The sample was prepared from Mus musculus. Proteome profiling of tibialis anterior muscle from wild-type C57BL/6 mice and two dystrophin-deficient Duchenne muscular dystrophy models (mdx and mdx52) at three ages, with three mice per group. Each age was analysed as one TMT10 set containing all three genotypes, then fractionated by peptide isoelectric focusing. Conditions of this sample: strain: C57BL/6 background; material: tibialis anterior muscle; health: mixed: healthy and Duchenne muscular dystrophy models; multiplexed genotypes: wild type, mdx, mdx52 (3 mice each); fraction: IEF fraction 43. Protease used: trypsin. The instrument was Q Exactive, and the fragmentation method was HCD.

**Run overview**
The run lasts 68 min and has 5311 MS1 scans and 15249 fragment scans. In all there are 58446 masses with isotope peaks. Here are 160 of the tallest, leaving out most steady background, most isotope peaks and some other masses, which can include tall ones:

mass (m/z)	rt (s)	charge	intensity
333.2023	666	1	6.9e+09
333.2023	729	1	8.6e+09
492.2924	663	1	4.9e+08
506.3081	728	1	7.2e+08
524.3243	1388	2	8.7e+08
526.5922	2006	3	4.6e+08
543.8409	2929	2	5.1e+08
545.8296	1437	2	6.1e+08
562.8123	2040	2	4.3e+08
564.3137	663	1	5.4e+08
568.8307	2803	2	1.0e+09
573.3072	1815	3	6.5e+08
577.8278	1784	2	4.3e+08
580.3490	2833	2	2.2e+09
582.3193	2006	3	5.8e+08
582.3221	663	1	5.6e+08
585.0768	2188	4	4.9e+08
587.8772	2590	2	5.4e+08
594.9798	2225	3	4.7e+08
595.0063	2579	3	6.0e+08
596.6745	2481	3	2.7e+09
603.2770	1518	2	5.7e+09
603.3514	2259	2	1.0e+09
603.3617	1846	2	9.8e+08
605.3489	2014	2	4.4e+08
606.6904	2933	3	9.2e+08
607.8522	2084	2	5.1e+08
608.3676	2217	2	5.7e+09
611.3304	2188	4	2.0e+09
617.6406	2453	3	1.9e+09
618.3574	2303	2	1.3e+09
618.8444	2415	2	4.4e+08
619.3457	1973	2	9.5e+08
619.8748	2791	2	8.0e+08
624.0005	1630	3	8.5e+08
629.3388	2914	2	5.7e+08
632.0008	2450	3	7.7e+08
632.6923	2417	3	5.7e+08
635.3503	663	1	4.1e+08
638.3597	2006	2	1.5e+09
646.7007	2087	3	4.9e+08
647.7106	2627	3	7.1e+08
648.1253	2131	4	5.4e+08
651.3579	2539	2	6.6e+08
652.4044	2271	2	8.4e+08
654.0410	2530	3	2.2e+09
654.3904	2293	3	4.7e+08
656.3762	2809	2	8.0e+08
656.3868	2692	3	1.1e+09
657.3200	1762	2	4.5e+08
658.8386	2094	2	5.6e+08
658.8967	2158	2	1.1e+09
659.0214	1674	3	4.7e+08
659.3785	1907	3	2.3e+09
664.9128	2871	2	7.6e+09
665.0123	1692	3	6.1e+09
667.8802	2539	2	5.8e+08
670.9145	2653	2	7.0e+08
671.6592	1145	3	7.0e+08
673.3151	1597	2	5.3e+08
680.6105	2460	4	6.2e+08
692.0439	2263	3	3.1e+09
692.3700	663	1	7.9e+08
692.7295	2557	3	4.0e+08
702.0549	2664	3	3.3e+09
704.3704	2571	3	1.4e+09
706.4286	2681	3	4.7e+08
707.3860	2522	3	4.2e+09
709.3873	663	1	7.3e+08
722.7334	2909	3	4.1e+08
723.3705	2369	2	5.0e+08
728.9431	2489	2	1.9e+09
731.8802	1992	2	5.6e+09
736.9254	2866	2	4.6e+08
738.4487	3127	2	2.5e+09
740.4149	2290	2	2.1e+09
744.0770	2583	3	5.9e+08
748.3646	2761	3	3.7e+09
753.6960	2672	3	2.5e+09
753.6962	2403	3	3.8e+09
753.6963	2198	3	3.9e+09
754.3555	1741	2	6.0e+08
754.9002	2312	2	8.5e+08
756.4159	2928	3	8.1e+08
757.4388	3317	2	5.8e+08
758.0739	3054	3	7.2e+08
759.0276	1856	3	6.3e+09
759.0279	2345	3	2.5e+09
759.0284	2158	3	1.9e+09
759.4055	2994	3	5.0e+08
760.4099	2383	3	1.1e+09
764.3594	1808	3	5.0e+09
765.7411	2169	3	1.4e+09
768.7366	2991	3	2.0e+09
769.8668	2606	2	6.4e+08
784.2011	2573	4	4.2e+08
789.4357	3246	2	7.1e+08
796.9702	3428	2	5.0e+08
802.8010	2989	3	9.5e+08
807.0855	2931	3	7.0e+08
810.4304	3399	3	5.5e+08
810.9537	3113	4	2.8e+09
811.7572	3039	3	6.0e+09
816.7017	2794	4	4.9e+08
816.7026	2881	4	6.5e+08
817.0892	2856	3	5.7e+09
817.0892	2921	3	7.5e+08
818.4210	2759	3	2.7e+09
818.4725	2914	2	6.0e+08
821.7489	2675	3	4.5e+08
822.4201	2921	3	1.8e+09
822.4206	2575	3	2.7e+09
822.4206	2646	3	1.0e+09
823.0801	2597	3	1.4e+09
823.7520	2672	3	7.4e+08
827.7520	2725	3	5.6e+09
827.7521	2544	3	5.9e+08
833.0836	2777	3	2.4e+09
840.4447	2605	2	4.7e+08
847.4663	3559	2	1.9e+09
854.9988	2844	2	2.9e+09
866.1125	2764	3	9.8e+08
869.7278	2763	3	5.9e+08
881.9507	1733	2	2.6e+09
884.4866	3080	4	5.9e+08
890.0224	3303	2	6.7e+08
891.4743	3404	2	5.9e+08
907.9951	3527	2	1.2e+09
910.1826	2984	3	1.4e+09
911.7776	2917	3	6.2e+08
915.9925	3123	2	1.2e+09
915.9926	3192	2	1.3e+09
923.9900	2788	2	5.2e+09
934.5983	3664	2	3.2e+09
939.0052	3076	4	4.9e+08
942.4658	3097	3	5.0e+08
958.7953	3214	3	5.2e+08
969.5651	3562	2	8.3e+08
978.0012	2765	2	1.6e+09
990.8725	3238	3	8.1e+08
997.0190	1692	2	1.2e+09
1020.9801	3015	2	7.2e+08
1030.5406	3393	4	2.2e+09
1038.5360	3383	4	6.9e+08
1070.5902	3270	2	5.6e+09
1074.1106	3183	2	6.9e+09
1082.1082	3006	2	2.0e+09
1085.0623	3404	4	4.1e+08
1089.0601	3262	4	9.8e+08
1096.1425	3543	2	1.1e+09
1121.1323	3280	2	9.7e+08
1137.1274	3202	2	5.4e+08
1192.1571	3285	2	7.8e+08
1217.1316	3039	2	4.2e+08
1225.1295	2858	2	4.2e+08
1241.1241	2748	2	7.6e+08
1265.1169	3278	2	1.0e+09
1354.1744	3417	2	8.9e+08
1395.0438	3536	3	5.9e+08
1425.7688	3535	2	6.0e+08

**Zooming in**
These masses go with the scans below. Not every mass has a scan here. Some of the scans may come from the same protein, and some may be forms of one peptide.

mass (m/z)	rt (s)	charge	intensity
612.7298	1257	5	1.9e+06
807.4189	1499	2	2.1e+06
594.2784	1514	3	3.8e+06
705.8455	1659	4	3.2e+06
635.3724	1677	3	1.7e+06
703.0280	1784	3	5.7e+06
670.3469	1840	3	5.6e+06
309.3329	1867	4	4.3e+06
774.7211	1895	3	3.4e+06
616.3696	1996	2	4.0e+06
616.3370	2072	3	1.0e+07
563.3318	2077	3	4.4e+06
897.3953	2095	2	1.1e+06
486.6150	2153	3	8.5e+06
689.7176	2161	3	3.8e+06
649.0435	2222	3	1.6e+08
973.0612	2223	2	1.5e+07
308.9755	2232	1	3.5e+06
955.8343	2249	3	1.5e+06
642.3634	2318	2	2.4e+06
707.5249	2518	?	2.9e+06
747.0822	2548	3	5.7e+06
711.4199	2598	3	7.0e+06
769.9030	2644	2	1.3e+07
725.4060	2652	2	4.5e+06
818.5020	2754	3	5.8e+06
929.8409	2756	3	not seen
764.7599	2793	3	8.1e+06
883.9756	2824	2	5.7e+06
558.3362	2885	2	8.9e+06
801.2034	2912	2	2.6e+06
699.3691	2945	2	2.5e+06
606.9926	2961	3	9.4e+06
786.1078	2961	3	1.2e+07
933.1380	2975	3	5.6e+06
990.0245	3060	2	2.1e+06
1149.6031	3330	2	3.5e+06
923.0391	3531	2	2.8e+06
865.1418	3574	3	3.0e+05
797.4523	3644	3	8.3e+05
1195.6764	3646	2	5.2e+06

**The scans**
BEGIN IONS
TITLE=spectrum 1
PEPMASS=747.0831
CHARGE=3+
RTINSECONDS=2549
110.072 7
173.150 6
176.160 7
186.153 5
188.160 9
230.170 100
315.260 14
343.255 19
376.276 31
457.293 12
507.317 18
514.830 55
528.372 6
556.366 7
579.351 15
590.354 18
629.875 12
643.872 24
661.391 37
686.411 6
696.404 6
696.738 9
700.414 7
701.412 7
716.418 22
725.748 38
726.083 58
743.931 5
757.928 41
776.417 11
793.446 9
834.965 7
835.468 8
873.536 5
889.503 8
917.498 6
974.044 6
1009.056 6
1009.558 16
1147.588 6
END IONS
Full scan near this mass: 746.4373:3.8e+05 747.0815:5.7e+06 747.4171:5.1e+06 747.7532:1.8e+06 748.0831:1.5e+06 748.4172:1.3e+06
Possible identities: {"(tmt)-LNVK(tmt)N(deam)EELDAM(ox)MK(tmt)": "high, 98%"}
From: Myosin regulatory light chain 11 (Myl11, P97457)
Explained peaks: 230.17 is tag ion, 726.08 is precursor-CH4SO 3+ M+1, 514.83 is b5 2+, 757.93 is b9 2+, 725.75 is precursor-CH4SO 3+, 661.39 is y4-CH4SO, 376.28 is y1, 643.87 is b7 2+, 343.26 is b1, 590.35 is y3-CH4SO, 507.32 is y2, 579.35 is b6 2+, 315.26 is a1, 457.29 is b2, 776.42 is y5-CH4SO, 793.45 is b10 2+, 889.50 is y6-CH4SO, 700.41 is b8 2+, 556.37 is b3, 528.37 is a3, 1147.59 is y8-CH4SO

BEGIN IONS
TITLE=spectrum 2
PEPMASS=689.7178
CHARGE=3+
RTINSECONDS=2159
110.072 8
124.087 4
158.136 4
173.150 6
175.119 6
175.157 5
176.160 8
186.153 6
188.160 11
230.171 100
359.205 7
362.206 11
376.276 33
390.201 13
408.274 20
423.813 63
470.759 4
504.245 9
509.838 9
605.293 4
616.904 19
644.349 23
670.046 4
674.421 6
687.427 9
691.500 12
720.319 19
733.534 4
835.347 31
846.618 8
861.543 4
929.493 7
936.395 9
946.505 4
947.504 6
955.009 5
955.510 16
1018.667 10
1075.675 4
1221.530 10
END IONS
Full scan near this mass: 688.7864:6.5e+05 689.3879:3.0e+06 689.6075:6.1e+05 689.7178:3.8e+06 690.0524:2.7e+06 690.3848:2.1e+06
Possible identities: {"(tmt)-C(cam)NTDDTIGDLK(tmt)K(tmt)": "high, 99%"}
From: Ubiquitin-like protein 5 (Ubl5, Q9EPV8)
Explained peaks: 230.17 is tag ion, 423.81 is y3 2+, 376.28 is y1, 835.35 is b5, 720.32 is b4, 616.90 is y7 2+, 390.20 is b1, 362.21 is a1, 1018.67 is y5, 1221.53 is b9, 504.25 is b2, 509.84 is y5 2+, 936.40 is b6, 846.62 is y3, 674.42 is y8 2+, 605.29 is b3, 733.53 is y2

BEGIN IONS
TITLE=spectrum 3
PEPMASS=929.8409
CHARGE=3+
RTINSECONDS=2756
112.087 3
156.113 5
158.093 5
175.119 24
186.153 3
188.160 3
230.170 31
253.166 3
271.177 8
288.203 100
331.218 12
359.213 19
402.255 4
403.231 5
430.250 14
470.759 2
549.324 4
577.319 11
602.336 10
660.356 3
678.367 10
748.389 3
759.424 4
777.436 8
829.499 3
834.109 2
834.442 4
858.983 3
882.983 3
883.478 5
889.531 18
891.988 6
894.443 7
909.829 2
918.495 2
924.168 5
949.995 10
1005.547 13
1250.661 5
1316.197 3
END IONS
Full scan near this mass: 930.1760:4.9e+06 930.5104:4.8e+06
Possible identities: {"(tmt)-EAFTVIDQNRDGIID(-h2o)K(tmt)EDLR": "low, 45%", "(tmt)-EAFTVIDQNRD(-h2o)GIIDK(tmt)EDLR": "low, 40%"}
The peaks do not settle the modification site.
From: Myosin regulatory light chain 11 (Myl11, P97457)
Explained peaks, taking the likeliest candidate: 288.20 is y2, 230.17 is tag ion, 175.12 is y1, 359.21 is b1, 889.53 is y5, 430.25 is b2, 1005.55 is b7, 331.22 is a1, 577.32 is b3, 602.34 is int. K(tmt)ED, 678.37 is b4, 950.00 is b15 2+, 271.18 is y2-NH3, 777.44 is b5, 891.99 is y13 2+, 883.48 is y13-NH3 2+, 1250.66 is b18 2+, 158.09 is y1-NH3, 403.23 is y3, 924.17 is precursor-NH3 3+, 549.32 is a3, 402.26 is a2, 759.42 is b5-H2O, 660.36 is b4-H2O, 882.98 is y13-H2O 2+, 112.09 is immonium R-NH3

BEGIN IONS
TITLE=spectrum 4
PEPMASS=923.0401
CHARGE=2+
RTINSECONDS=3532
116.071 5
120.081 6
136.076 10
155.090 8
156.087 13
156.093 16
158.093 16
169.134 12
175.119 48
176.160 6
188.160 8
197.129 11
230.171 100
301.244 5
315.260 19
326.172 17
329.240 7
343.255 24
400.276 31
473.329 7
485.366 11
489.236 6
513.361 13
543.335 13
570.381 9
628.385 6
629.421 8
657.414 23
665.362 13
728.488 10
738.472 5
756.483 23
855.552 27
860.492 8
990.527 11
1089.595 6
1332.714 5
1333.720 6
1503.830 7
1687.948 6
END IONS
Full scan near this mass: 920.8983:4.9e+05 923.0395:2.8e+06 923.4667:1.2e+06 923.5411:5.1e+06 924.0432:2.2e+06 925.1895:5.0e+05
Possible identities: {"(tmt)-LGLGSVVPVEYLVDR": "high, 99%"}
From: Lysine-specific demethylase 3B (Kdm3b, Q6ZPY7)
Explained peaks: 230.17 is tag ion, 175.12 is y1, 400.28 is b2, 855.55 is b7, 343.26 is b1, 756.48 is b6, 657.41 is b5, 315.26 is a1, 326.17 is int. PVE, 158.09 is y1-NH3, 513.36 is b3, 665.36 is y5, 169.13 is int. VP-CO, 485.37 is a3, 197.13 is int. VP, 990.53 is y8, 728.49 is a6, 136.08 is immonium Y, 570.38 is b4, 629.42 is a5, 1333.72 is y12 M+1, 489.24 is int. PVEY, 1089.60 is y9, 738.47 is b6-H2O, 1332.71 is y12

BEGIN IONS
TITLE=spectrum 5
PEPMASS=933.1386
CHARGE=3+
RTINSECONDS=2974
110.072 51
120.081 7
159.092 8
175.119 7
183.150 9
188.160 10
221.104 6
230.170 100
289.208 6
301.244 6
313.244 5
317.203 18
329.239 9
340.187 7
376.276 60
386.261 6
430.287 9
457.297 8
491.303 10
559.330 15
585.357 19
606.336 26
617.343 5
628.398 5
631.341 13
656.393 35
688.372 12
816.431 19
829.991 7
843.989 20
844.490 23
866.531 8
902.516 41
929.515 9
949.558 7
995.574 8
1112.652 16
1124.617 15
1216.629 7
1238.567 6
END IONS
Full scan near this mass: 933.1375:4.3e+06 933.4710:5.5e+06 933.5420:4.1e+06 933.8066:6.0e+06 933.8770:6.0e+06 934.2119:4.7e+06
Possible identities: {"(tmt)-VQQAPIEEHWIIEC(cam)NDGVFQR": "high, 99%"}
From: Guanidinoacetate N-methyltransferase (Gamt, O35969)
Explained peaks: 230.17 is tag ion, 110.07 is immonium H, 656.39 is b4, 606.34 is y5, 585.36 is b3, 1124.62 is b8, 631.34 is b9 2+, 329.24 is b1, 995.57 is b7, 457.30 is b2, 866.53 is b6, 159.09 is immonium W, 175.12 is y1, 120.08 is immonium F, 340.19 is int. PIE, 301.24 is a1, 628.40 is a4
Further peaks fit a co-eluting peptide: (tmt)-SIEEQLGTEIK(tmt)PIPSNIDK(tmt), 3+, precursor 933.54. Ions: 376.28 is y1, 430.29 is b2, 491.30 is y2, 559.33 is b3, 688.37 is b4, 816.43 is b5, 902.52 is y6, 929.52 is b6, 1112.65 is y8, 1216.63 is b9

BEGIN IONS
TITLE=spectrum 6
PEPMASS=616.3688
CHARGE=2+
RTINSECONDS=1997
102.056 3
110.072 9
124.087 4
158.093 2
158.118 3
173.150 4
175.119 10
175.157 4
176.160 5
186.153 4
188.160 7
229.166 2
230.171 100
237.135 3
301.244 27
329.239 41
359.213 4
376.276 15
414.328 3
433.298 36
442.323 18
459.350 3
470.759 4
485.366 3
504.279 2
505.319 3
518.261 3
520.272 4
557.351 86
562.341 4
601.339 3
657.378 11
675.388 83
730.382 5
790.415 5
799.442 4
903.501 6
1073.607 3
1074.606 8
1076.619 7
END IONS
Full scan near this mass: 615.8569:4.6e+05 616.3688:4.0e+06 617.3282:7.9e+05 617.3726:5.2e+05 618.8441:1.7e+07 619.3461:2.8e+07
Possible identities: {"(tmt)-VLDP(ox)EGK(tmt)": "fairly high, 90%"}
From: Myosin regulatory light chain 11 (Myl11, P97457) (or a close relative)
Explained peaks: 230.17 is tag ion, 557.35 is b3, 675.39 is y4, 329.24 is b1, 433.30 is y2, 301.24 is a1, 442.32 is b2, 376.28 is y1, 657.38 is y4-H2O, 903.50 is y6, 790.42 is y5, 799.44 is b5, 562.34 is y3, 414.33 is a2, 102.06 is immonium E

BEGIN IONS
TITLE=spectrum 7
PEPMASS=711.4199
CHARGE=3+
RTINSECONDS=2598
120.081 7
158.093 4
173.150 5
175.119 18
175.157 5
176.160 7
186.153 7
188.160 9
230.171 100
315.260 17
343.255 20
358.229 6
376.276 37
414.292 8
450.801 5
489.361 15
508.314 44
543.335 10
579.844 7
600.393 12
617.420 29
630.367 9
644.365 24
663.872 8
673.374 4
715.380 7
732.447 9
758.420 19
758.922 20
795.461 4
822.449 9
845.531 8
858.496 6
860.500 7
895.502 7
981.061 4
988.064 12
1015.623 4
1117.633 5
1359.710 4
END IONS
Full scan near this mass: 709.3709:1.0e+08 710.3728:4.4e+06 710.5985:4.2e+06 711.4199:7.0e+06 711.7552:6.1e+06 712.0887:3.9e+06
Possible identities: {"(tmt)-IAEK(tmt)DEEIEQLK(tmt)": "high, 99%"}
From: Myosin-3 (Myh3, P13541)
Explained peaks: 230.17 is tag ion, 508.31 is b5 2+, 376.28 is y1, 617.42 is y3, 758.92 is b9 2+ M+1, 343.26 is b1, 758.42 is b9 2+, 315.26 is a1, 489.36 is y2, 600.39 is y3-NH3, 543.34 is b3, 822.45 is b10 2+, 414.29 is b2, 895.50 is y11 2+, 1117.63 is y7, 450.80 is b4 2+, 673.37 is int. AEK(tmt)D, 795.46 is y9 2+, 1015.62 is b5

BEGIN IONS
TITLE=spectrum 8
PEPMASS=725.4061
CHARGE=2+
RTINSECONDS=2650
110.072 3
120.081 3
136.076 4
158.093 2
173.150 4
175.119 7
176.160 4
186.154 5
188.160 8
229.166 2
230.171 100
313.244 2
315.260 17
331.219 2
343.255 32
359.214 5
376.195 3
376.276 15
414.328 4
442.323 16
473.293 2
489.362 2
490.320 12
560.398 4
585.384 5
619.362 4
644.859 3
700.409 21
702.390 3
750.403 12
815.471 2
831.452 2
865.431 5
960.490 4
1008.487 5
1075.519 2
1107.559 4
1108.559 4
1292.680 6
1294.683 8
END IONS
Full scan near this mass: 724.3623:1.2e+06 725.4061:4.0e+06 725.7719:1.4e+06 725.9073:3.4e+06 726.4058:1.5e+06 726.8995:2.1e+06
Possible identities: {"(tmt)-LVE(me)DMENK(tmt)": "fairly high, 90%"}
From: F-actin-capping protein subunit beta (Capzb, P47757)
Explained peaks: 230.17 is tag ion, 343.26 is b1, 700.41 is b4, 315.26 is a1, 442.32 is b2, 376.28 is y1, 750.40 is y4, 490.32 is y2, 865.43 is y5, 1008.49 is y6, 585.38 is b3, 960.49 is b6, 414.33 is a2, 1108.56 is y7 M+1, 1107.56 is y7, 619.36 is y3, 473.29 is y2-NH3, 831.45 is b5

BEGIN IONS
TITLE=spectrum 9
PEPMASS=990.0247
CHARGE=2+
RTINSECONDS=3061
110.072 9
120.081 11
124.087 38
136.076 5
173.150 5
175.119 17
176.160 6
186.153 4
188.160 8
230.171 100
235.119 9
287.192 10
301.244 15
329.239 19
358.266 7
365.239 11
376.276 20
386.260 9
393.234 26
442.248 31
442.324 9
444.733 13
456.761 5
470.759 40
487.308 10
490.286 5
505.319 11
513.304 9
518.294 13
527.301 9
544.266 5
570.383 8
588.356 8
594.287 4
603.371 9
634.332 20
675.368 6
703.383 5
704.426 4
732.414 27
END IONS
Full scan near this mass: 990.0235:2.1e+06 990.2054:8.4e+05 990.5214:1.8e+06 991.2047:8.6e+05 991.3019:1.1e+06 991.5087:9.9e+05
Possible identities: {"(tmt)-VLQE(me)NSPTFSDLTER": "very low, 30%", "(tmt)-VLQENSPTFSD(me)LTER": "very low, 5%"}
The peaks do not settle the modification site.
From: Myopalladin (Mypn, Q5DTJ9), if the peptide is right
Explained peaks, taking the likeliest candidate: 230.17 is tag ion, 329.24 is b1, 175.12 is y1, 301.24 is a1, 518.29 is y4, 120.08 is immonium F, 442.32 is b2, 570.38 is b3

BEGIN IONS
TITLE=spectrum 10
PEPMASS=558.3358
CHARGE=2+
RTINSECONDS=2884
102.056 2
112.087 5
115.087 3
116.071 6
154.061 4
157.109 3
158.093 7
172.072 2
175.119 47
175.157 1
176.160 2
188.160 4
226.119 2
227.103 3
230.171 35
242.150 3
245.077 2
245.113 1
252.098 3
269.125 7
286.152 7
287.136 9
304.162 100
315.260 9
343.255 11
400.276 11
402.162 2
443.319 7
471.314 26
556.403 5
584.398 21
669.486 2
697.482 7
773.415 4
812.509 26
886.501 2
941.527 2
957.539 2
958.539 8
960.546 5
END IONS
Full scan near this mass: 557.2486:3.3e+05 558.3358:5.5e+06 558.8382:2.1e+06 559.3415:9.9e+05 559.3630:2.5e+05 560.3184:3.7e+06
Possible identities: {"(tmt)-LGALLDER": "high, 99%"}
From: Golgin subfamily A member 4 (Golga4, Q91VW5)
Explained peaks: 304.16 is y2, 175.12 is y1, 230.17 is tag ion, 471.31 is b3, 812.51 is b6, 584.40 is b4, 343.26 is b1, 400.28 is b2, 315.26 is a1, 287.14 is y2-NH3, 286.15 is y2-H2O, 158.09 is y1-NH3, 697.48 is b5, 443.32 is a3, 556.40 is a4, 112.09 is immonium R-NH3, 773.42 is y7, 242.15 is int. GAL, 157.11 is y1-H2O, 245.08 is int. DE, 402.16 is y3-NH3, 669.49 is a5, 102.06 is immonium E

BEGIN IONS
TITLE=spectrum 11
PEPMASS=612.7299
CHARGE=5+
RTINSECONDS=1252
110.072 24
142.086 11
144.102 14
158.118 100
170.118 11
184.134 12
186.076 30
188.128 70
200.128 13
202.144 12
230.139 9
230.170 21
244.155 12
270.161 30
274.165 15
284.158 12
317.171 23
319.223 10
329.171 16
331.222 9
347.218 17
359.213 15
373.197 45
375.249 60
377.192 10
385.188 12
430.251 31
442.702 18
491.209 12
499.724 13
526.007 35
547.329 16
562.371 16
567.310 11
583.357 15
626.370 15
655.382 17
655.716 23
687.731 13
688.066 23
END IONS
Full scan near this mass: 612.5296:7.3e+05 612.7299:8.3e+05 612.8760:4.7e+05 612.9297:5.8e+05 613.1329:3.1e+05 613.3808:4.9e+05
Possible identities: {"(tmt)-EAHSDDNPSEGDGAVK(tmt)K(tmt)EEK(tmt) with an M+1 precursor": "high, 99%"}
From: Rho guanine nucleotide exchange factor 12 (Arhgef12, Q8R4H2)
Explained peaks: 526.01 is y8 3+, 430.25 is b2, 110.07 is immonium H, 655.72 is y12 3+ M+1, 688.07 is y13 3+ M+1, 230.17 is tag ion, 442.70 is b6 2+, 655.38 is y12 3+, 626.37 is y11 3+, 359.21 is b1, 583.36 is y10 3+, 687.73 is y13 3+, 499.72 is b7 2+, 284.16 is b3 2+, 491.21 is b7-NH3 2+, 244.16 is y2-H2O 2+, 385.19 is b5 2+, 567.31 is b3, 331.22 is a1

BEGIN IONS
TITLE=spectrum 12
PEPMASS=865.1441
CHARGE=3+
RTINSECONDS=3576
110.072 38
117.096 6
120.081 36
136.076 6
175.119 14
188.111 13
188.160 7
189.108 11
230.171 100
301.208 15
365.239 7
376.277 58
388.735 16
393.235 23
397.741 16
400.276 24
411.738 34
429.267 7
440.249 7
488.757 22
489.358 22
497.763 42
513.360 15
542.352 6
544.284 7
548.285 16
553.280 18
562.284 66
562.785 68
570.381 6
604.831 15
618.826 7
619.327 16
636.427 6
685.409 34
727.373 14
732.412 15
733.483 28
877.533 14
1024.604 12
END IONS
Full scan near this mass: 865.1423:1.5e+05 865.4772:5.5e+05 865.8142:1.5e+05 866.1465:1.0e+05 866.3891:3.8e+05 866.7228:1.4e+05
Possible identities: {"(tmt)-AVIGDHGDEIFSVFGSPFLK(tmt)": "high, 99%"}
From: Carboxylesterase 1D (Ces1d, Q8VCT4)
Explained peaks: 230.17 is tag ion, 562.79 is b9 2+ M+1, 562.28 is b9 2+, 376.28 is y1, 497.76 is b8 2+, 110.07 is immonium H, 120.08 is immonium F, 685.41 is b5, 411.74 is b6 2+, 733.48 is y4, 400.28 is b2, 489.36 is y2, 488.76 is b8-H2O 2+, 553.28 is b9-H2O 2+, 513.36 is b3, 301.21 is b1, 877.53 is y6, 1024.60 is y7, 440.25 is b7 2+, 618.83 is b10 2+, 570.38 is b4, 636.43 is y3

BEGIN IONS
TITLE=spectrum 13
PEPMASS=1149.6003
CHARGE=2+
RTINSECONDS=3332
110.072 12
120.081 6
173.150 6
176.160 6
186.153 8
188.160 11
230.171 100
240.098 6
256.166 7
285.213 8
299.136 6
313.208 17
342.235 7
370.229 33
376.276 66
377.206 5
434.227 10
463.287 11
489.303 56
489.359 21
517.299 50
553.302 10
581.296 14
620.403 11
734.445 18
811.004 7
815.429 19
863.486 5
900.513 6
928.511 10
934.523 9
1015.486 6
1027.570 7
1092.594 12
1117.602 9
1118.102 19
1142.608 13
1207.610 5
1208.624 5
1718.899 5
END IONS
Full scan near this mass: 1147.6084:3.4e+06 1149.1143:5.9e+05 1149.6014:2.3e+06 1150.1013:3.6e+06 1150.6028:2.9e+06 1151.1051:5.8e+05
Possible identities: {"(tmt)-M(ox)GFPSNIVDSAAENMIK(tmt)": "high, 99%"}
From: Succinate--CoA ligase [ADP-forming] subunit beta, mitochondrial (Sucla2, Q9Z2I9)
Explained peaks: 230.17 is tag ion, 376.28 is y1, 517.30 is b3-CH4SO, 370.23 is b2-CH4SO, 489.36 is y2, 1118.10 is precursor-CH4SO 2+ M+1, 815.43 is b6-CH4SO, 734.45 is y4, 581.30 is b3, 1142.61 is b9-CH4SO, 1092.59 is y8, 620.40 is y3, 553.30 is a3, 928.51 is b7-CH4SO, 434.23 is b2, 1117.60 is precursor-CH4SO 2+, 934.52 is y6, 120.08 is immonium F, 299.14 is int. PSN, 863.49 is y5, 377.21 is b1, 1207.61 is y9

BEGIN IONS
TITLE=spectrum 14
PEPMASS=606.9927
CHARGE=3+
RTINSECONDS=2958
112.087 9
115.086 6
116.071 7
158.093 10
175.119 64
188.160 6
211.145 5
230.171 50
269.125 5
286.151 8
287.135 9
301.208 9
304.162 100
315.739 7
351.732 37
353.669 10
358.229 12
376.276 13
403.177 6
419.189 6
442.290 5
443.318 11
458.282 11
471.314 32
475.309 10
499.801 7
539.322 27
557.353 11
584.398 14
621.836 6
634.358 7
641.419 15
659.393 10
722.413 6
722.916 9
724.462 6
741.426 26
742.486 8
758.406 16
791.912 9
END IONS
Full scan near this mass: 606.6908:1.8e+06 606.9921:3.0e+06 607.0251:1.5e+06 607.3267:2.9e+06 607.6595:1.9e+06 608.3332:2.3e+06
Possible identities: {"(tmt)-AGLLGTLEEMRDER": "high, 99%"}
From: Myosin-3 (Myh3, P13541)
Explained peaks: 304.16 is y2, 175.12 is y1, 230.17 is tag ion, 471.31 is b3, 758.41 is b12 2+, 641.42 is b5, 584.40 is b4, 358.23 is b2, 443.32 is a3, 158.09 is y1-NH3, 353.67 is y5 2+, 287.14 is y2-NH3, 301.21 is b1, 112.09 is immonium R-NH3, 286.15 is y2-H2O, 724.46 is b6-H2O, 419.19 is y3, 403.18 is int. MRD

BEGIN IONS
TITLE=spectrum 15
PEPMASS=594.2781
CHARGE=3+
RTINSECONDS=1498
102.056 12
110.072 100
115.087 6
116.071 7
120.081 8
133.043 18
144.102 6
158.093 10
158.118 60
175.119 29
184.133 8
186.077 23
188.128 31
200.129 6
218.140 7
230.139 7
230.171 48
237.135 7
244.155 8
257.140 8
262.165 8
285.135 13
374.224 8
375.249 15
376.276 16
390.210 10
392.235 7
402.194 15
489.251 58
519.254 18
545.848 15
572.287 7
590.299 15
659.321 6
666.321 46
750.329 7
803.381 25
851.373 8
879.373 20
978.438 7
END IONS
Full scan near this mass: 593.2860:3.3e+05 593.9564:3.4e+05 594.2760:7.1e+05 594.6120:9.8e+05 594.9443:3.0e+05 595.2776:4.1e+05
Possible identities: {"(tmt)-GSN(deam)TC(cam)EVHFENTR": "high, 99%"}
From: Complex I assembly factor ACAD9, mitochondrial (Acad9, Q8JZN5)
Explained peaks: 110.07 is immonium H, 489.25 is b3, 230.17 is tag ion, 666.32 is y5, 175.12 is y1, 803.38 is y6, 879.37 is b6, 133.04 is immonium C(cam), 519.25 is y4, 590.30 is b4, 402.19 is y6 2+, 285.14 is int. HF, 102.06 is immonium E, 390.21 is y3, 158.09 is y1-NH3, 257.14 is int. HF-CO, 374.22 is b2, 851.37 is a6, 120.08 is immonium F, 572.29 is b4-H2O, 237.14 is int. VH, 978.44 is b7, 750.33 is b5

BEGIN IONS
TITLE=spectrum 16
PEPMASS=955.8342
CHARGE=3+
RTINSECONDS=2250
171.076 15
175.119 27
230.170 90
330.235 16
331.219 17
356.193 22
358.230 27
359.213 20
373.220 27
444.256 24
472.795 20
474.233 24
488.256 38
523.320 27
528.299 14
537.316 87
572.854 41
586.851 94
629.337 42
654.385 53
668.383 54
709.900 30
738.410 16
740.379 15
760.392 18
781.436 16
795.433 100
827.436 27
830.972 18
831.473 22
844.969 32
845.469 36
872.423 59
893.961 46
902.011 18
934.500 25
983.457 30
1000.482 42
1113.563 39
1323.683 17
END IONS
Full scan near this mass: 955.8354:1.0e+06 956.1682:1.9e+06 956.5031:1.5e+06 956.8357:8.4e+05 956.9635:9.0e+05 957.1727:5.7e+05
Possible identities: {"(tmt)-EEVK(tmt)EVYM(ox)GNVIQGGEGQAPTR": "high, 99%"}
From: Acetyl-CoA acetyltransferase, mitochondrial (Acat1, Q8QZT1)
Explained peaks: 586.85 is b6 2+, 230.17 is tag ion, 537.32 is b5 2+, 872.42 is y9, 668.38 is b7 2+, 629.34 is y6, 1000.48 is y10, 1113.56 is y11, 488.26 is b2, 983.46 is y10-NH3, 175.12 is y1, 827.44 is b10 2+, 373.22 is y3, 934.50 is precursor-CH4SO 3+, 444.26 is y4, 356.19 is y3-NH3, 359.21 is b1, 472.80 is b4 2+, 760.39 is y19 3+, 331.22 is a1

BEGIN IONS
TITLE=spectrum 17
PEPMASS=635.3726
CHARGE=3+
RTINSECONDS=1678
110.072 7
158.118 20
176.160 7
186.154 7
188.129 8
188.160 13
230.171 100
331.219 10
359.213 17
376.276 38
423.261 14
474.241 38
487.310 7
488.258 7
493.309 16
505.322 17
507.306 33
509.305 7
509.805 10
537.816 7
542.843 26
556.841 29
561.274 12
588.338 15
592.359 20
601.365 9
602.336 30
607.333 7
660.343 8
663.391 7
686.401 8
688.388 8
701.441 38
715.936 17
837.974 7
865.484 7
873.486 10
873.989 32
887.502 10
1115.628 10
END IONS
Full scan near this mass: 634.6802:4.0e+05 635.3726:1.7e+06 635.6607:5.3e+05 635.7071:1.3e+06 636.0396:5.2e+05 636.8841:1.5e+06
Possible identities: {"(tmt)-EDSVK(tmt)GEPVEK(tmt)": "high, 99%"}
From: SAFB-like transcription modulator (Sltm, Q8CH25)
Explained peaks: 230.17 is tag ion, 376.28 is y1, 701.44 is y4, 474.24 is b2, 602.34 is b7 2+, 715.94 is y9 2+, 359.21 is b1, 505.32 is y2, 561.27 is b3, 887.50 is y6, 331.22 is a1, 660.34 is b4, 537.82 is b6 2+, 509.31 is b5 2+, 487.31 is y2-H2O

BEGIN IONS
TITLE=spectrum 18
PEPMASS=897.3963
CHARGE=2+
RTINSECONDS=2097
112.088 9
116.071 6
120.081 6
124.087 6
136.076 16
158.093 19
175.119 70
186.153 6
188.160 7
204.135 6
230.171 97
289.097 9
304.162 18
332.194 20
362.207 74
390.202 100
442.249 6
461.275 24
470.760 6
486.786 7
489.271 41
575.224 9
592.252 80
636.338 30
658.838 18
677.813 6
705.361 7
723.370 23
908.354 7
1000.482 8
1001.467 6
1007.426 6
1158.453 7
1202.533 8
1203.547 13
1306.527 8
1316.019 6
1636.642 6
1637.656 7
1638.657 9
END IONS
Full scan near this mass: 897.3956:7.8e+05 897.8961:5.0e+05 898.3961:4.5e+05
Possible identities: {"(tmt)-C(cam)VFSYNSDC(cam)QER": "high, 99%"}
From: Cytochrome P450, family 4, subfamily f, polypeptide 39 (Cyp4f39, Q8BGU0)
Explained peaks: 390.20 is b1, 230.17 is tag ion, 592.25 is y4, 362.21 is a1, 175.12 is y1, 489.27 is b2, 636.34 is b3, 461.28 is a2, 723.37 is b4, 158.09 is y1-NH3, 304.16 is y2, 136.08 is immonium Y, 289.10 is int. C(cam)Q, 575.22 is y4-NH3, 112.09 is immonium R-NH3, 1000.48 is b6, 1202.53 is b8, 908.35 is y7, 1158.45 is y9, 705.36 is b4-H2O, 120.08 is immonium F

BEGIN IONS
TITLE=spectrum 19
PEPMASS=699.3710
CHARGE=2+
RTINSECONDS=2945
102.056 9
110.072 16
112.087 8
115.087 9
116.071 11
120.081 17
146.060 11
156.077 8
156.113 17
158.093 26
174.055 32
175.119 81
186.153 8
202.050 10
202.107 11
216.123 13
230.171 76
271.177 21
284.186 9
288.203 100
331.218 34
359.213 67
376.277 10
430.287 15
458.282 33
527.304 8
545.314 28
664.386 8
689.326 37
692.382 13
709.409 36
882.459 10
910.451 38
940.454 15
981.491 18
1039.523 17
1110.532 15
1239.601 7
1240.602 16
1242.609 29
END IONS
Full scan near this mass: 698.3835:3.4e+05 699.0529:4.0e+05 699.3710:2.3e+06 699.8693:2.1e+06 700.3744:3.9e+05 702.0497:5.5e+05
Possible identities: {"(tmt)-EVSFW(diox)AELR": "fairly high, 90%"}
From: Carboxylesterase 1D (Ces1d, Q8VCT4)
Explained peaks: 288.20 is y2, 175.12 is y1, 230.17 is tag ion, 359.21 is b1, 910.45 is b5, 689.33 is y5-NH3, 331.22 is a1, 458.28 is b2, 545.31 is b3, 158.09 is y1-NH3, 271.18 is y2-NH3, 981.49 is b6, 120.08 is immonium F, 1039.52 is y8, 940.45 is y7, 1110.53 is b7, 430.29 is a2, 692.38 is b4, 882.46 is a5, 102.06 is immonium E, 527.30 is b3-H2O, 664.39 is a4, 112.09 is immonium R-NH3

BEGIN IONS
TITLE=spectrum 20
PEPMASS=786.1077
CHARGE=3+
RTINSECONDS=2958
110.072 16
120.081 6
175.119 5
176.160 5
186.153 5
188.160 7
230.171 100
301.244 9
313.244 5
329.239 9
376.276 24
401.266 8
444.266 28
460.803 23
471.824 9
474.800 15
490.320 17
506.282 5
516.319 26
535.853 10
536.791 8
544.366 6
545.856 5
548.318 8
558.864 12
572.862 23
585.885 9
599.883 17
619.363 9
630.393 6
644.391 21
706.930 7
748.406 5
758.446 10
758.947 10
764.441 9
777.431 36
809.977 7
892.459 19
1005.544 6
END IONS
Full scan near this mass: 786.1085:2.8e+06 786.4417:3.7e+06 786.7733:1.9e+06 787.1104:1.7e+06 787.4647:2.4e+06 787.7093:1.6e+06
Possible identities: {"(tmt)-VDK(tmt)FM(ox)IE(me)LDGTENK(tmt)": "fairly high, 90%"}
From: Beta-enolase (Eno3, P21550)
Explained peaks: 230.17 is tag ion, 777.43 is y5, 444.27 is b2, 376.28 is y1, 892.46 is y6, 490.32 is y2, 474.80 is b4 2+, 619.36 is y3, 329.24 is b1, 301.24 is a1, 548.32 is b5 2+, 401.27 is b3 2+, 120.08 is immonium F, 1005.54 is y7

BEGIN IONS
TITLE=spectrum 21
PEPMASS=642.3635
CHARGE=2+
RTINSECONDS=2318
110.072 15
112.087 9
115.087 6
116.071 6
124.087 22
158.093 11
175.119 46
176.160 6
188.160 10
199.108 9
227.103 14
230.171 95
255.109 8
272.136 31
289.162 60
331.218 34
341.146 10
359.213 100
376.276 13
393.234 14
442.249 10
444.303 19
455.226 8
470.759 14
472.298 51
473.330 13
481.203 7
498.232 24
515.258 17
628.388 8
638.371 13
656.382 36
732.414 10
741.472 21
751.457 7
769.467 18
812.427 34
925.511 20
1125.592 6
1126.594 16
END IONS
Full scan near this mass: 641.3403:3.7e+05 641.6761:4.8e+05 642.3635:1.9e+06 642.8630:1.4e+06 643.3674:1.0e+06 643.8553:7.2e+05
Possible identities: {"(tmt)-ELPSIPENR": "high, 99%"}
From: DENN domain-containing protein 1A (Dennd1a, Q8K382)
Explained peaks: 359.21 is b1, 230.17 is tag ion, 289.16 is y2, 472.30 is b2, 175.12 is y1, 656.38 is b4, 812.43 is y7, 331.22 is a1, 272.14 is y2-NH3, 498.23 is y4-NH3, 741.47 is a5, 925.51 is y8, 444.30 is a2, 769.47 is b5, 515.26 is y4, 227.10 is int. PE, 638.37 is b4-H2O, 158.09 is y1-NH3, 341.15 is int. PEN, 199.11 is int. PE-CO, 112.09 is immonium R-NH3, 628.39 is a4, 751.46 is b5-H2O

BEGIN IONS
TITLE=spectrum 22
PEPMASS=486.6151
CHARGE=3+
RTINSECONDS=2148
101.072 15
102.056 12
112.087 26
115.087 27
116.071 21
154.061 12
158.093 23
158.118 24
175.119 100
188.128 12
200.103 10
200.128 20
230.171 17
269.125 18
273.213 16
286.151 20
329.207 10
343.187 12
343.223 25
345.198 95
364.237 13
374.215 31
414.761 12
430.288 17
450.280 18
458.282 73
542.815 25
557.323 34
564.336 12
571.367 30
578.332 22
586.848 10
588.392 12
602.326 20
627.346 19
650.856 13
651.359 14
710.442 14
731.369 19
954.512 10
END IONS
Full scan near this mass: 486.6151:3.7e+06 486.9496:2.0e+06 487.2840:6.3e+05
Possible identities: {"(tmt)-DLLREDLAQR": "high, 99%"}
From: Glutathione hydrolase 5 proenzyme (Ggt5, Q9Z2A9)
Explained peaks: 175.12 is y1, 345.20 is b1, 458.28 is b2, 557.32 is y9 2+, 374.22 is y3, 571.37 is b3, 112.09 is immonium R-NH3, 542.82 is b7 2+, 158.09 is y1-NH3, 578.33 is b8 2+, 602.33 is y5, 286.15 is y2-NH3, 731.37 is y6, 230.17 is tag ion, 430.29 is a2, 101.07 is immonium Q, 710.44 is b4-NH3, 364.24 is b4 2+, 102.06 is immonium E, 954.51 is b6-NH3, 200.10 is int. AQ

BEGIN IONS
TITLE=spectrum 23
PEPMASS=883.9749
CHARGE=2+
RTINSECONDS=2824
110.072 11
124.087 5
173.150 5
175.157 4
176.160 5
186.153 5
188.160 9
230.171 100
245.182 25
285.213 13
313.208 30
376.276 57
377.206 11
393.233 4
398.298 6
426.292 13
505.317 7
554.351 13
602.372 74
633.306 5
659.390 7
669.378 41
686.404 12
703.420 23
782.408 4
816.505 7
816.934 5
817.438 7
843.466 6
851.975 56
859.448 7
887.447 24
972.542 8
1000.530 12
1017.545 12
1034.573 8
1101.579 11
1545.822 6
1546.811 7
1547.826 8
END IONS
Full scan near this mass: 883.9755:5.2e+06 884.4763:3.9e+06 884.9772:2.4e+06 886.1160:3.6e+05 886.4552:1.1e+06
Possible identities: {"(tmt)-M(ox)LQDW(diox)ITPEK(tmt)": "fairly high, 90%"}
From: Glutamyl aminopeptidase (Enpep, P16406)
Explained peaks: 230.17 is tag ion, 602.37 is y3, 376.28 is y1, 851.98 is precursor-CH4SO 2+, 669.38 is b4-CH4SO, 887.45 is b5-CH4SO, 703.42 is y4, 554.35 is b3-CH4SO, 426.29 is b2-CH4SO, 1017.55 is y6-NH3, 1000.53 is b6-CH4SO, 377.21 is b1, 1101.58 is b7-CH4SO, 1034.57 is y6, 816.51 is y5, 505.32 is y2

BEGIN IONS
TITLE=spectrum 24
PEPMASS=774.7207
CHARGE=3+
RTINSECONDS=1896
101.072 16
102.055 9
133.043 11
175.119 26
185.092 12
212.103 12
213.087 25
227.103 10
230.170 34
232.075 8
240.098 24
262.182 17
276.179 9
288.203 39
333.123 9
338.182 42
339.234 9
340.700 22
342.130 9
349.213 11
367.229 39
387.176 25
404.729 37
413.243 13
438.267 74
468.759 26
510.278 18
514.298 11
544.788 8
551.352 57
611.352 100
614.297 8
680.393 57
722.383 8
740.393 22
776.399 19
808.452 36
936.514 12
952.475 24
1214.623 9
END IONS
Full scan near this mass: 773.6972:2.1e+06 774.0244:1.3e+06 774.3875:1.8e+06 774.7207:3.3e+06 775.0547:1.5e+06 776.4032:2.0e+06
Possible identities: {"(tmt)-HALEQQTC(cam)ATPDEPPELR with an M+1 precursor": "high, 99%"}
From: Pericentrin (Pcnt, P48725)
Explained peaks: 611.35 is y5, 438.27 is b2, 551.35 is b3, 680.39 is b4, 367.23 is b1, 288.20 is y2, 404.73 is b5 2+, 808.45 is b5, 230.17 is tag ion, 468.76 is b6 2+, 175.12 is y1, 213.09 is int. PD, 952.48 is y8, 740.39 is y6, 340.70 is b4 2+, 510.28 is b7-H2O 2+, 101.07 is immonium Q, 936.51 is b6, 185.09 is int. PD-CO, 133.04 is immonium C(cam), 514.30 is y4, 227.10 is int. EP, 102.06 is immonium E, 276.18 is b3 2+, 342.13 is int. PDE, 339.23 is a1, 333.12 is int. TC(cam)A, 722.38 is y6-H2O, 232.08 is int. C(cam)A

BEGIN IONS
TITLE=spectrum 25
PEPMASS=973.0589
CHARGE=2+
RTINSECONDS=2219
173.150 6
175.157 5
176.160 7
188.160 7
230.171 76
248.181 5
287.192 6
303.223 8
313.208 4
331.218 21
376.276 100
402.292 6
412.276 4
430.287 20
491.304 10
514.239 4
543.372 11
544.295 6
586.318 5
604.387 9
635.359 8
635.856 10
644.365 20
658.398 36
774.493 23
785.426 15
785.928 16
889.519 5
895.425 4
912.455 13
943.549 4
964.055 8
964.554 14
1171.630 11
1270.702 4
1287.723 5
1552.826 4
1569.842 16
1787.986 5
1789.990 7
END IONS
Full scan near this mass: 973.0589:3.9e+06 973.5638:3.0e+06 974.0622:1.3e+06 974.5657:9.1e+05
Possible identities: {"(tmt)-TVIDQNRDGIIDK(tmt)": "high, 99%"}
From: Myosin regulatory light chain 11 (Myl11, P97457)
Explained peaks: 376.28 is y1, 230.17 is tag ion, 658.40 is b4, 774.49 is y5, 331.22 is b1, 644.37 is y9 2+, 430.29 is b2, 785.93 is b12 2+ M+1, 1569.84 is b12, 785.43 is b12 2+, 964.55 is precursor-NH3 2+, 543.37 is b3, 1171.63 is b8, 491.30 is y2, 635.86 is y9-NH3 2+, 604.39 is y3, 635.36 is y9-H2O 2+, 964.06 is precursor-H2O 2+, 303.22 is a1, 402.29 is a2, 1287.72 is y9, 889.52 is y6, 586.32 is b8 2+, 514.24 is int. DQNR, 412.28 is b2-H2O, 1552.83 is b12-NH3, 1270.70 is y9-NH3

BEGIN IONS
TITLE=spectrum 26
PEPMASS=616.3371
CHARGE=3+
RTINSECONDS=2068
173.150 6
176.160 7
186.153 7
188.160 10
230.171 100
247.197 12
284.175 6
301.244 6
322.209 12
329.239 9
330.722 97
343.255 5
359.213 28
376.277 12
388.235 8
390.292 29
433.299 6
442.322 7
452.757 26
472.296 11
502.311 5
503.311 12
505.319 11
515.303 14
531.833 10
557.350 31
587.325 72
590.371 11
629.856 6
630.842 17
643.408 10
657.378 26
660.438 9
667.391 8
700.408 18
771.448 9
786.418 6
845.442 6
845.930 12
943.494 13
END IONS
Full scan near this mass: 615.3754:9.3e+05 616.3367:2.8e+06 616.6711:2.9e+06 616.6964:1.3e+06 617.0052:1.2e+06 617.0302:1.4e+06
Possible identities: {"(tmt)-ELDIAGDEDNR(me)K(tmt)": "fairly high, 90%"}
From: SH3 domain-binding glutamic acid-rich protein (Sh3bgr, Q9WUZ7)
Explained peaks: 230.17 is tag ion, 330.72 is y3 2+, 587.33 is b3, 359.21 is b1, 452.76 is y5 2+, 700.41 is b4, 630.84 is y9 2+, 943.49 is b7, 376.28 is y1, 322.21 is y3-NH3 2+, 472.30 is b2, 643.41 is y3-NH3, 771.45 is b5, 660.44 is y3, 388.24 is y4 2+

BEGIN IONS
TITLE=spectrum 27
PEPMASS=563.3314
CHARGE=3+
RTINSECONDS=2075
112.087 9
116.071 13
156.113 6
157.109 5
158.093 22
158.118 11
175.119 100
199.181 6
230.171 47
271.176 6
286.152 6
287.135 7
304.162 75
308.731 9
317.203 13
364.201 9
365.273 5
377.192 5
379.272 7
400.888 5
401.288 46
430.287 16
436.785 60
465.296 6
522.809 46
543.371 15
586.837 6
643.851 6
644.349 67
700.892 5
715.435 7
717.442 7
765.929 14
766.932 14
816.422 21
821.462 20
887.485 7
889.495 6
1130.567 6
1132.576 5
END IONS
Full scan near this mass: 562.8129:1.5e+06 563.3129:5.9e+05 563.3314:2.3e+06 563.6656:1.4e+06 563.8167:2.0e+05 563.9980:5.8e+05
Possible identities: {"(tmt)-GK(tmt)LDGN(deam)QDLIR": "fairly high, 90%", "(tmt)-GK(tmt)LDGNQ(deam)DLIR": "very low, 10%"}
The peaks do not settle the modification site.
From: Isocitrate dehydrogenase [NADP], mitochondrial (Idh2, P54071)
Explained peaks, taking the likeliest candidate: 175.12 is y1, 644.35 is b8 2+, 436.79 is b4 2+, 230.17 is tag ion, 522.81 is b6 2+, 401.29 is y3, 158.09 is y1-NH3, 816.42 is y7, 112.09 is immonium R-NH3, 379.27 is b3 2+, 465.30 is b5 2+, 586.84 is b7 2+, 271.18 is y2-NH3, 700.89 is b9 2+, 157.11 is y1-H2O

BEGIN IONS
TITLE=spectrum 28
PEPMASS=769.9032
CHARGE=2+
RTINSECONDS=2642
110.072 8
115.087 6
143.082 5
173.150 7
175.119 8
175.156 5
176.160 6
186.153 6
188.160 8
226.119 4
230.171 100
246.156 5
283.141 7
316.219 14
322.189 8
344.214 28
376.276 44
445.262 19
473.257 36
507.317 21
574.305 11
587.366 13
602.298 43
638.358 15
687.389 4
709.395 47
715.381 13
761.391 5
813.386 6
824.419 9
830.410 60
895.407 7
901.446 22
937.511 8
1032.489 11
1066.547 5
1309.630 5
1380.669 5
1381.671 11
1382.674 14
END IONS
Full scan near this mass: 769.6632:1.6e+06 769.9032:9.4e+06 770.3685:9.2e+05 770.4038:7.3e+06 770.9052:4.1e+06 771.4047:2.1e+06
Possible identities: {"(tmt)-NEELDAMMK(tmt)": "high, 99%"}
From: Myosin regulatory light chain 11 (Myl11, P97457)
Explained peaks: 230.17 is tag ion, 830.41 is b5, 709.40 is y4, 376.28 is y1, 602.30 is b3, 473.26 is b2, 344.21 is b1, 901.45 is b6, 507.32 is y2, 445.26 is a2, 638.36 is y3, 316.22 is a1, 715.38 is b4, 574.31 is a3, 1032.49 is b7, 824.42 is y5, 937.51 is y6, 813.39 is b5-NH3, 761.39 is precursor-NH3 2+, 1066.55 is y7, 687.39 is a4

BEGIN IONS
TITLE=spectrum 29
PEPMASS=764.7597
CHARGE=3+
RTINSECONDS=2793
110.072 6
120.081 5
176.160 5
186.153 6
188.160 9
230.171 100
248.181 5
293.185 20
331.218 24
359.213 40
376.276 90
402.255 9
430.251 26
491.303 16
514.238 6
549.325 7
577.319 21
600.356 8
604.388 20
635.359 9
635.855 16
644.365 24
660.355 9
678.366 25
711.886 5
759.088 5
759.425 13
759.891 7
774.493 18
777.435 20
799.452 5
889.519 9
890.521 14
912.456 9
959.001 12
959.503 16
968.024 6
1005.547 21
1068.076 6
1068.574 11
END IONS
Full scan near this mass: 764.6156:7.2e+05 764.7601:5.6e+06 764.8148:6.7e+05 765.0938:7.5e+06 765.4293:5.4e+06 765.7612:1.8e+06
Against scan 25, this peptide measures about 347.15 Da heavier. The peaks in common include that scan's y1, y2, y3, y5, y6 and y9 2+. Moved by the same mass, divided by the ion's charge: that scan's b1 to 678.37 (b4 here), b2 to 777.44 (b5 here), b3 to 890.52 (b6 here), b4 to 1005.55 (b7 here), b8 2+ to 759.89 (b11 2+ here).
Possible identities: {"(tmt)-EAFTVIDQNRDGIIDK(tmt)": "high, 99%"}
From: Myosin regulatory light chain 11 (Myl11, P97457)
Explained peaks: 230.17 is tag ion, 376.28 is y1, 359.21 is b1, 430.25 is b2, 678.37 is b4, 644.37 is y9 2+, 331.22 is a1, 577.32 is b3, 1005.55 is b7, 777.44 is b5, 604.39 is y3, 774.49 is y5, 491.30 is y2, 635.86 is y9-NH3 2+, 959.50 is b15 2+ M+1, 890.52 is b6, 759.43 is b5-H2O, 959.00 is b15 2+, 889.52 is y6, 402.26 is a2, 660.36 is b4-H2O, 635.36 is y9-H2O 2+, 549.33 is a3, 759.89 is b11 2+, 514.24 is int. DQNR, 759.09 is precursor-NH3 3+, 120.08 is immonium F

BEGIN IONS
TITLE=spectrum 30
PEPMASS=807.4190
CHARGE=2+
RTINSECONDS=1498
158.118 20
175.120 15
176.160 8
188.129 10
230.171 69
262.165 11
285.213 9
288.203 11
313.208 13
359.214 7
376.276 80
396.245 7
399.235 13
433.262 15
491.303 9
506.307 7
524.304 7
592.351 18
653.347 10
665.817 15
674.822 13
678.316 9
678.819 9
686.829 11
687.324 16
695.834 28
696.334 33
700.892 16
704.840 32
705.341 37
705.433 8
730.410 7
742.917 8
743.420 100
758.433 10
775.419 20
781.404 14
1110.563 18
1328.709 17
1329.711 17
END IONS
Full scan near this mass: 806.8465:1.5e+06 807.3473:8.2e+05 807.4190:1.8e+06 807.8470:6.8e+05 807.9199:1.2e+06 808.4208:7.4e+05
Possible identities: {"(tmt)-M(ox)M(ox)QEQITDK(tmt)": "fairly high, 90%"}
From: Pre-mRNA-splicing factor CWC22 homolog (Cwc22, Q8C5N3)
Explained peaks: 376.28 is y1, 230.17 is tag ion, 775.42 is precursor-CH4SO 2+, 592.35 is y3, 491.30 is y2, 705.43 is y4

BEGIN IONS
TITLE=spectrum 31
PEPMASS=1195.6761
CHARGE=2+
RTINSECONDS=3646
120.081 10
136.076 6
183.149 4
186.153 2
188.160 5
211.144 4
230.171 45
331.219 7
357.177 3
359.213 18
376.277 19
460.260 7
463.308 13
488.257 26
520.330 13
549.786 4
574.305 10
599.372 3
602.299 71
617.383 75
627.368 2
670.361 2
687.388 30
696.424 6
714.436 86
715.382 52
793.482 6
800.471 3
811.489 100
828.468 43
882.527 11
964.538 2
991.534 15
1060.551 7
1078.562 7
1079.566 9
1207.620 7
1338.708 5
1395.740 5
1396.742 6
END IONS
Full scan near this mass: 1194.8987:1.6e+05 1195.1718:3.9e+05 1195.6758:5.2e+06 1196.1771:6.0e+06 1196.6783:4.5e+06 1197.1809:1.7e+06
Possible identities: {"(tmt)-EENIIYSFLGLAPPPGSK(tmt)": "high, 99%"}
From: SH3 domain-binding glutamic acid-rich protein (Sh3bgr, Q9WUZ7)
Explained peaks: 811.49 is y6, 714.44 is y5, 617.38 is y4, 602.30 is b3, 715.38 is b4, 230.17 is tag ion, 828.47 is b5, 687.39 is a4, 488.26 is b2, 376.28 is y1, 359.21 is b1, 991.53 is b6, 520.33 is y3, 463.31 is y2, 882.53 is y7, 120.08 is immonium F, 574.31 is a3, 1079.57 is b7 M+1, 1078.56 is b7, 460.26 is a2, 331.22 is a1, 1207.62 is b8-H2O, 1060.55 is b7-H2O, 136.08 is immonium Y, 793.48 is y6-H2O, 696.42 is y5-H2O, 1396.74 is b10 M+1, 1395.74 is b10, 1338.71 is b9, 800.47 is a5, 599.37 is y4-H2O, 357.18 is int. ENI

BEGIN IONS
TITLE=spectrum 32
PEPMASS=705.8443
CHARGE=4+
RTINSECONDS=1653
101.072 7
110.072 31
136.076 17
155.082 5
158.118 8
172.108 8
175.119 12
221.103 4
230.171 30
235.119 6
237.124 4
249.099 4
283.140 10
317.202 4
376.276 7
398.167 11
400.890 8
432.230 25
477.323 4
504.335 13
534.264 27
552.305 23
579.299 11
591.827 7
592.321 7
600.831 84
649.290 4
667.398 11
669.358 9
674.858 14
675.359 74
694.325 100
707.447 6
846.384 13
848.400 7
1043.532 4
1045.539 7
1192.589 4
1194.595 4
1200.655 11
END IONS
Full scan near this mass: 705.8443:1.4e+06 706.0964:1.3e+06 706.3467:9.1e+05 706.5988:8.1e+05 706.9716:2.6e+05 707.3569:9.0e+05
Possible identities: {"(tmt)-SDFDPGQDTYQHPPK(tmt)DSSGQR": "high, 99%"}
From: Aconitate hydratase, mitochondrial (Aco2, Q99KI0)
Explained peaks: 694.33 is b4, 600.83 is y9 2+, 110.07 is immonium H, 230.17 is tag ion, 534.26 is y5, 432.23 is b2, 552.31 is y8 2+, 136.08 is immonium Y, 175.12 is y1, 398.17 is int. DPGQ, 667.40 is int. PPK(tmt)D, 1200.66 is y9, 579.30 is b3, 283.14 is int. PGQ, 669.36 is y10 2+, 400.89 is y9 3+, 848.40 is b6, 592.32 is y9-NH3 2+, 591.83 is y9-H2O 2+, 101.07 is immonium Q, 235.12 is int. HP, 155.08 is int. PG, 317.20 is b1, 649.29 is y6

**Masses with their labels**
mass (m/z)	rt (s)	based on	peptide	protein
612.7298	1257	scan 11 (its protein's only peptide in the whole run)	(tmt)-EAHSDDNPSEGDGAVK(tmt)K(tmt)EEK(tmt) with an M+1 precursor	Arhgef12 (rests on one peptide)
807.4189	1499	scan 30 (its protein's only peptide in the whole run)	(tmt)-M(ox)M(ox)QEQITDK(tmt)	Cwc22 (rests on one peptide)
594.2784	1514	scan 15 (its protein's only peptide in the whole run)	(tmt)-GSN(deam)TC(cam)EVHFENTR	Acad9 (rests on one peptide)
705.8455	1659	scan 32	(tmt)-SDFDPGQDTYQHPPK(tmt)DSSGQR	Aco2
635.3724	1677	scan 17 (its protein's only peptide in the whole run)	(tmt)-EDSVK(tmt)GEPVEK(tmt)	Sltm (rests on one peptide)
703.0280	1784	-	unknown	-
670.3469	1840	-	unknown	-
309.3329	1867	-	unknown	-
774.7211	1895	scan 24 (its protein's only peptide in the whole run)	(tmt)-HALEQQTC(cam)ATPDEPPELR with an M+1 precursor	Pcnt (rests on one peptide)
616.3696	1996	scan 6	(tmt)-VLDP(ox)EGK(tmt)	Myl11 (or a close relative)
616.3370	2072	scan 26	(tmt)-ELDIAGDEDNR(me)K(tmt)	Sh3bgr
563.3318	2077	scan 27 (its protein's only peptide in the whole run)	(tmt)-GK(tmt)LDGN(deam)QDLIR (site uncertain)	Idh2 (rests on one peptide)
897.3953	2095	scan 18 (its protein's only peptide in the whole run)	(tmt)-C(cam)VFSYNSDC(cam)QER	Cyp4f39 (rests on one peptide)
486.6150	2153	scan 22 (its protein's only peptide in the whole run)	(tmt)-DLLREDLAQR	Ggt5 (rests on one peptide)
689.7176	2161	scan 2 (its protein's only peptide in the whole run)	(tmt)-C(cam)NTDDTIGDLK(tmt)K(tmt)	Ubl5 (rests on one peptide)
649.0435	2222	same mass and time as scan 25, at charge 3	(tmt)-TVIDQNRDGIIDK(tmt)	Myl11
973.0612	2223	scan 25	(tmt)-TVIDQNRDGIIDK(tmt)	Myl11
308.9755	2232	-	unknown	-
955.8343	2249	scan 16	(tmt)-EEVK(tmt)EVYM(ox)GNVIQGGEGQAPTR	Acat1
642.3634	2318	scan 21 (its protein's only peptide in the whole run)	(tmt)-ELPSIPENR	Dennd1a (rests on one peptide)
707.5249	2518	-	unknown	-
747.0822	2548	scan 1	(tmt)-LNVK(tmt)N(deam)EELDAM(ox)MK(tmt)	Myl11
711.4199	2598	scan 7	(tmt)-IAEK(tmt)DEEIEQLK(tmt)	Myh3
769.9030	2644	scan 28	(tmt)-NEELDAMMK(tmt)	Myl11
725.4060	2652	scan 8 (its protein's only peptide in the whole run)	(tmt)-LVE(me)DMENK(tmt)	Capzb (rests on one peptide)
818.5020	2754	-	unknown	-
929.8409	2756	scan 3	(tmt)-EAFTVIDQNRDGIID(-h2o)K(tmt)EDLR (site uncertain)	Myl11
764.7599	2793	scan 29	(tmt)-EAFTVIDQNRDGIIDK(tmt)	Myl11
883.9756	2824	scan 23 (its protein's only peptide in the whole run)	(tmt)-M(ox)LQDW(diox)ITPEK(tmt)	Enpep (rests on one peptide)
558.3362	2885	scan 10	(tmt)-LGALLDER	Golga4
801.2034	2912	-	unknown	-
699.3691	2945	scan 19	(tmt)-EVSFW(diox)AELR	Ces1d
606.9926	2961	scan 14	(tmt)-AGLLGTLEEMRDER	Myh3
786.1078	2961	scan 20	(tmt)-VDK(tmt)FM(ox)IE(me)LDGTENK(tmt)	Eno3
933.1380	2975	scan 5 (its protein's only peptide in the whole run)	(tmt)-VQQAPIEEHWIIEC(cam)NDGVFQR	Gamt (rests on one peptide)
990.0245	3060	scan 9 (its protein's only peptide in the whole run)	(tmt)-VLQE(me)NSPTFSDLTER (only a guess)	Mypn, if the peptide is right (rests on one peptide)
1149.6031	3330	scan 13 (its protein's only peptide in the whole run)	(tmt)-M(ox)GFPSNIVDSAAENMIK(tmt)	Sucla2 (rests on one peptide)
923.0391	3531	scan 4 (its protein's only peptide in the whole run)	(tmt)-LGLGSVVPVEYLVDR	Kdm3b (rests on one peptide)
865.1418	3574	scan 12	(tmt)-AVIGDHGDEIFSVFGSPFLK(tmt)	Ces1d
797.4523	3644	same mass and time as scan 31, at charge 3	(tmt)-EENIIYSFLGLAPPPGSK(tmt)	Sh3bgr
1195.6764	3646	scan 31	(tmt)-EENIIYSFLGLAPPPGSK(tmt)	Sh3bgr

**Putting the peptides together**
- Scans 1, 3, 6, 25, 28 and 29: 6 peptides of Myosin regulatory light chain 11 (Myl11, P97457). These scans cover residues 32-51, 60-72 and 106-112 of its 169 residues. 1 of the peptides could also come from a close relative.
- Scans 7 and 14: 2 peptides of Myosin-3 (Myh3, P13541). These scans cover residues 768-781 and 1577-1588 of its 1940 residues.
- Scans 12 and 19: 2 peptides of Carboxylesterase 1D (Ces1d, Q8VCT4). These scans cover residues 461-480 and 541-549 of its 565 residues.
- Scans 26 and 31: 2 peptides of SH3 domain-binding glutamic acid-rich protein (Sh3bgr, Q9WUZ7). These scans cover residues 36-47 and 87-104 of its 214 residues.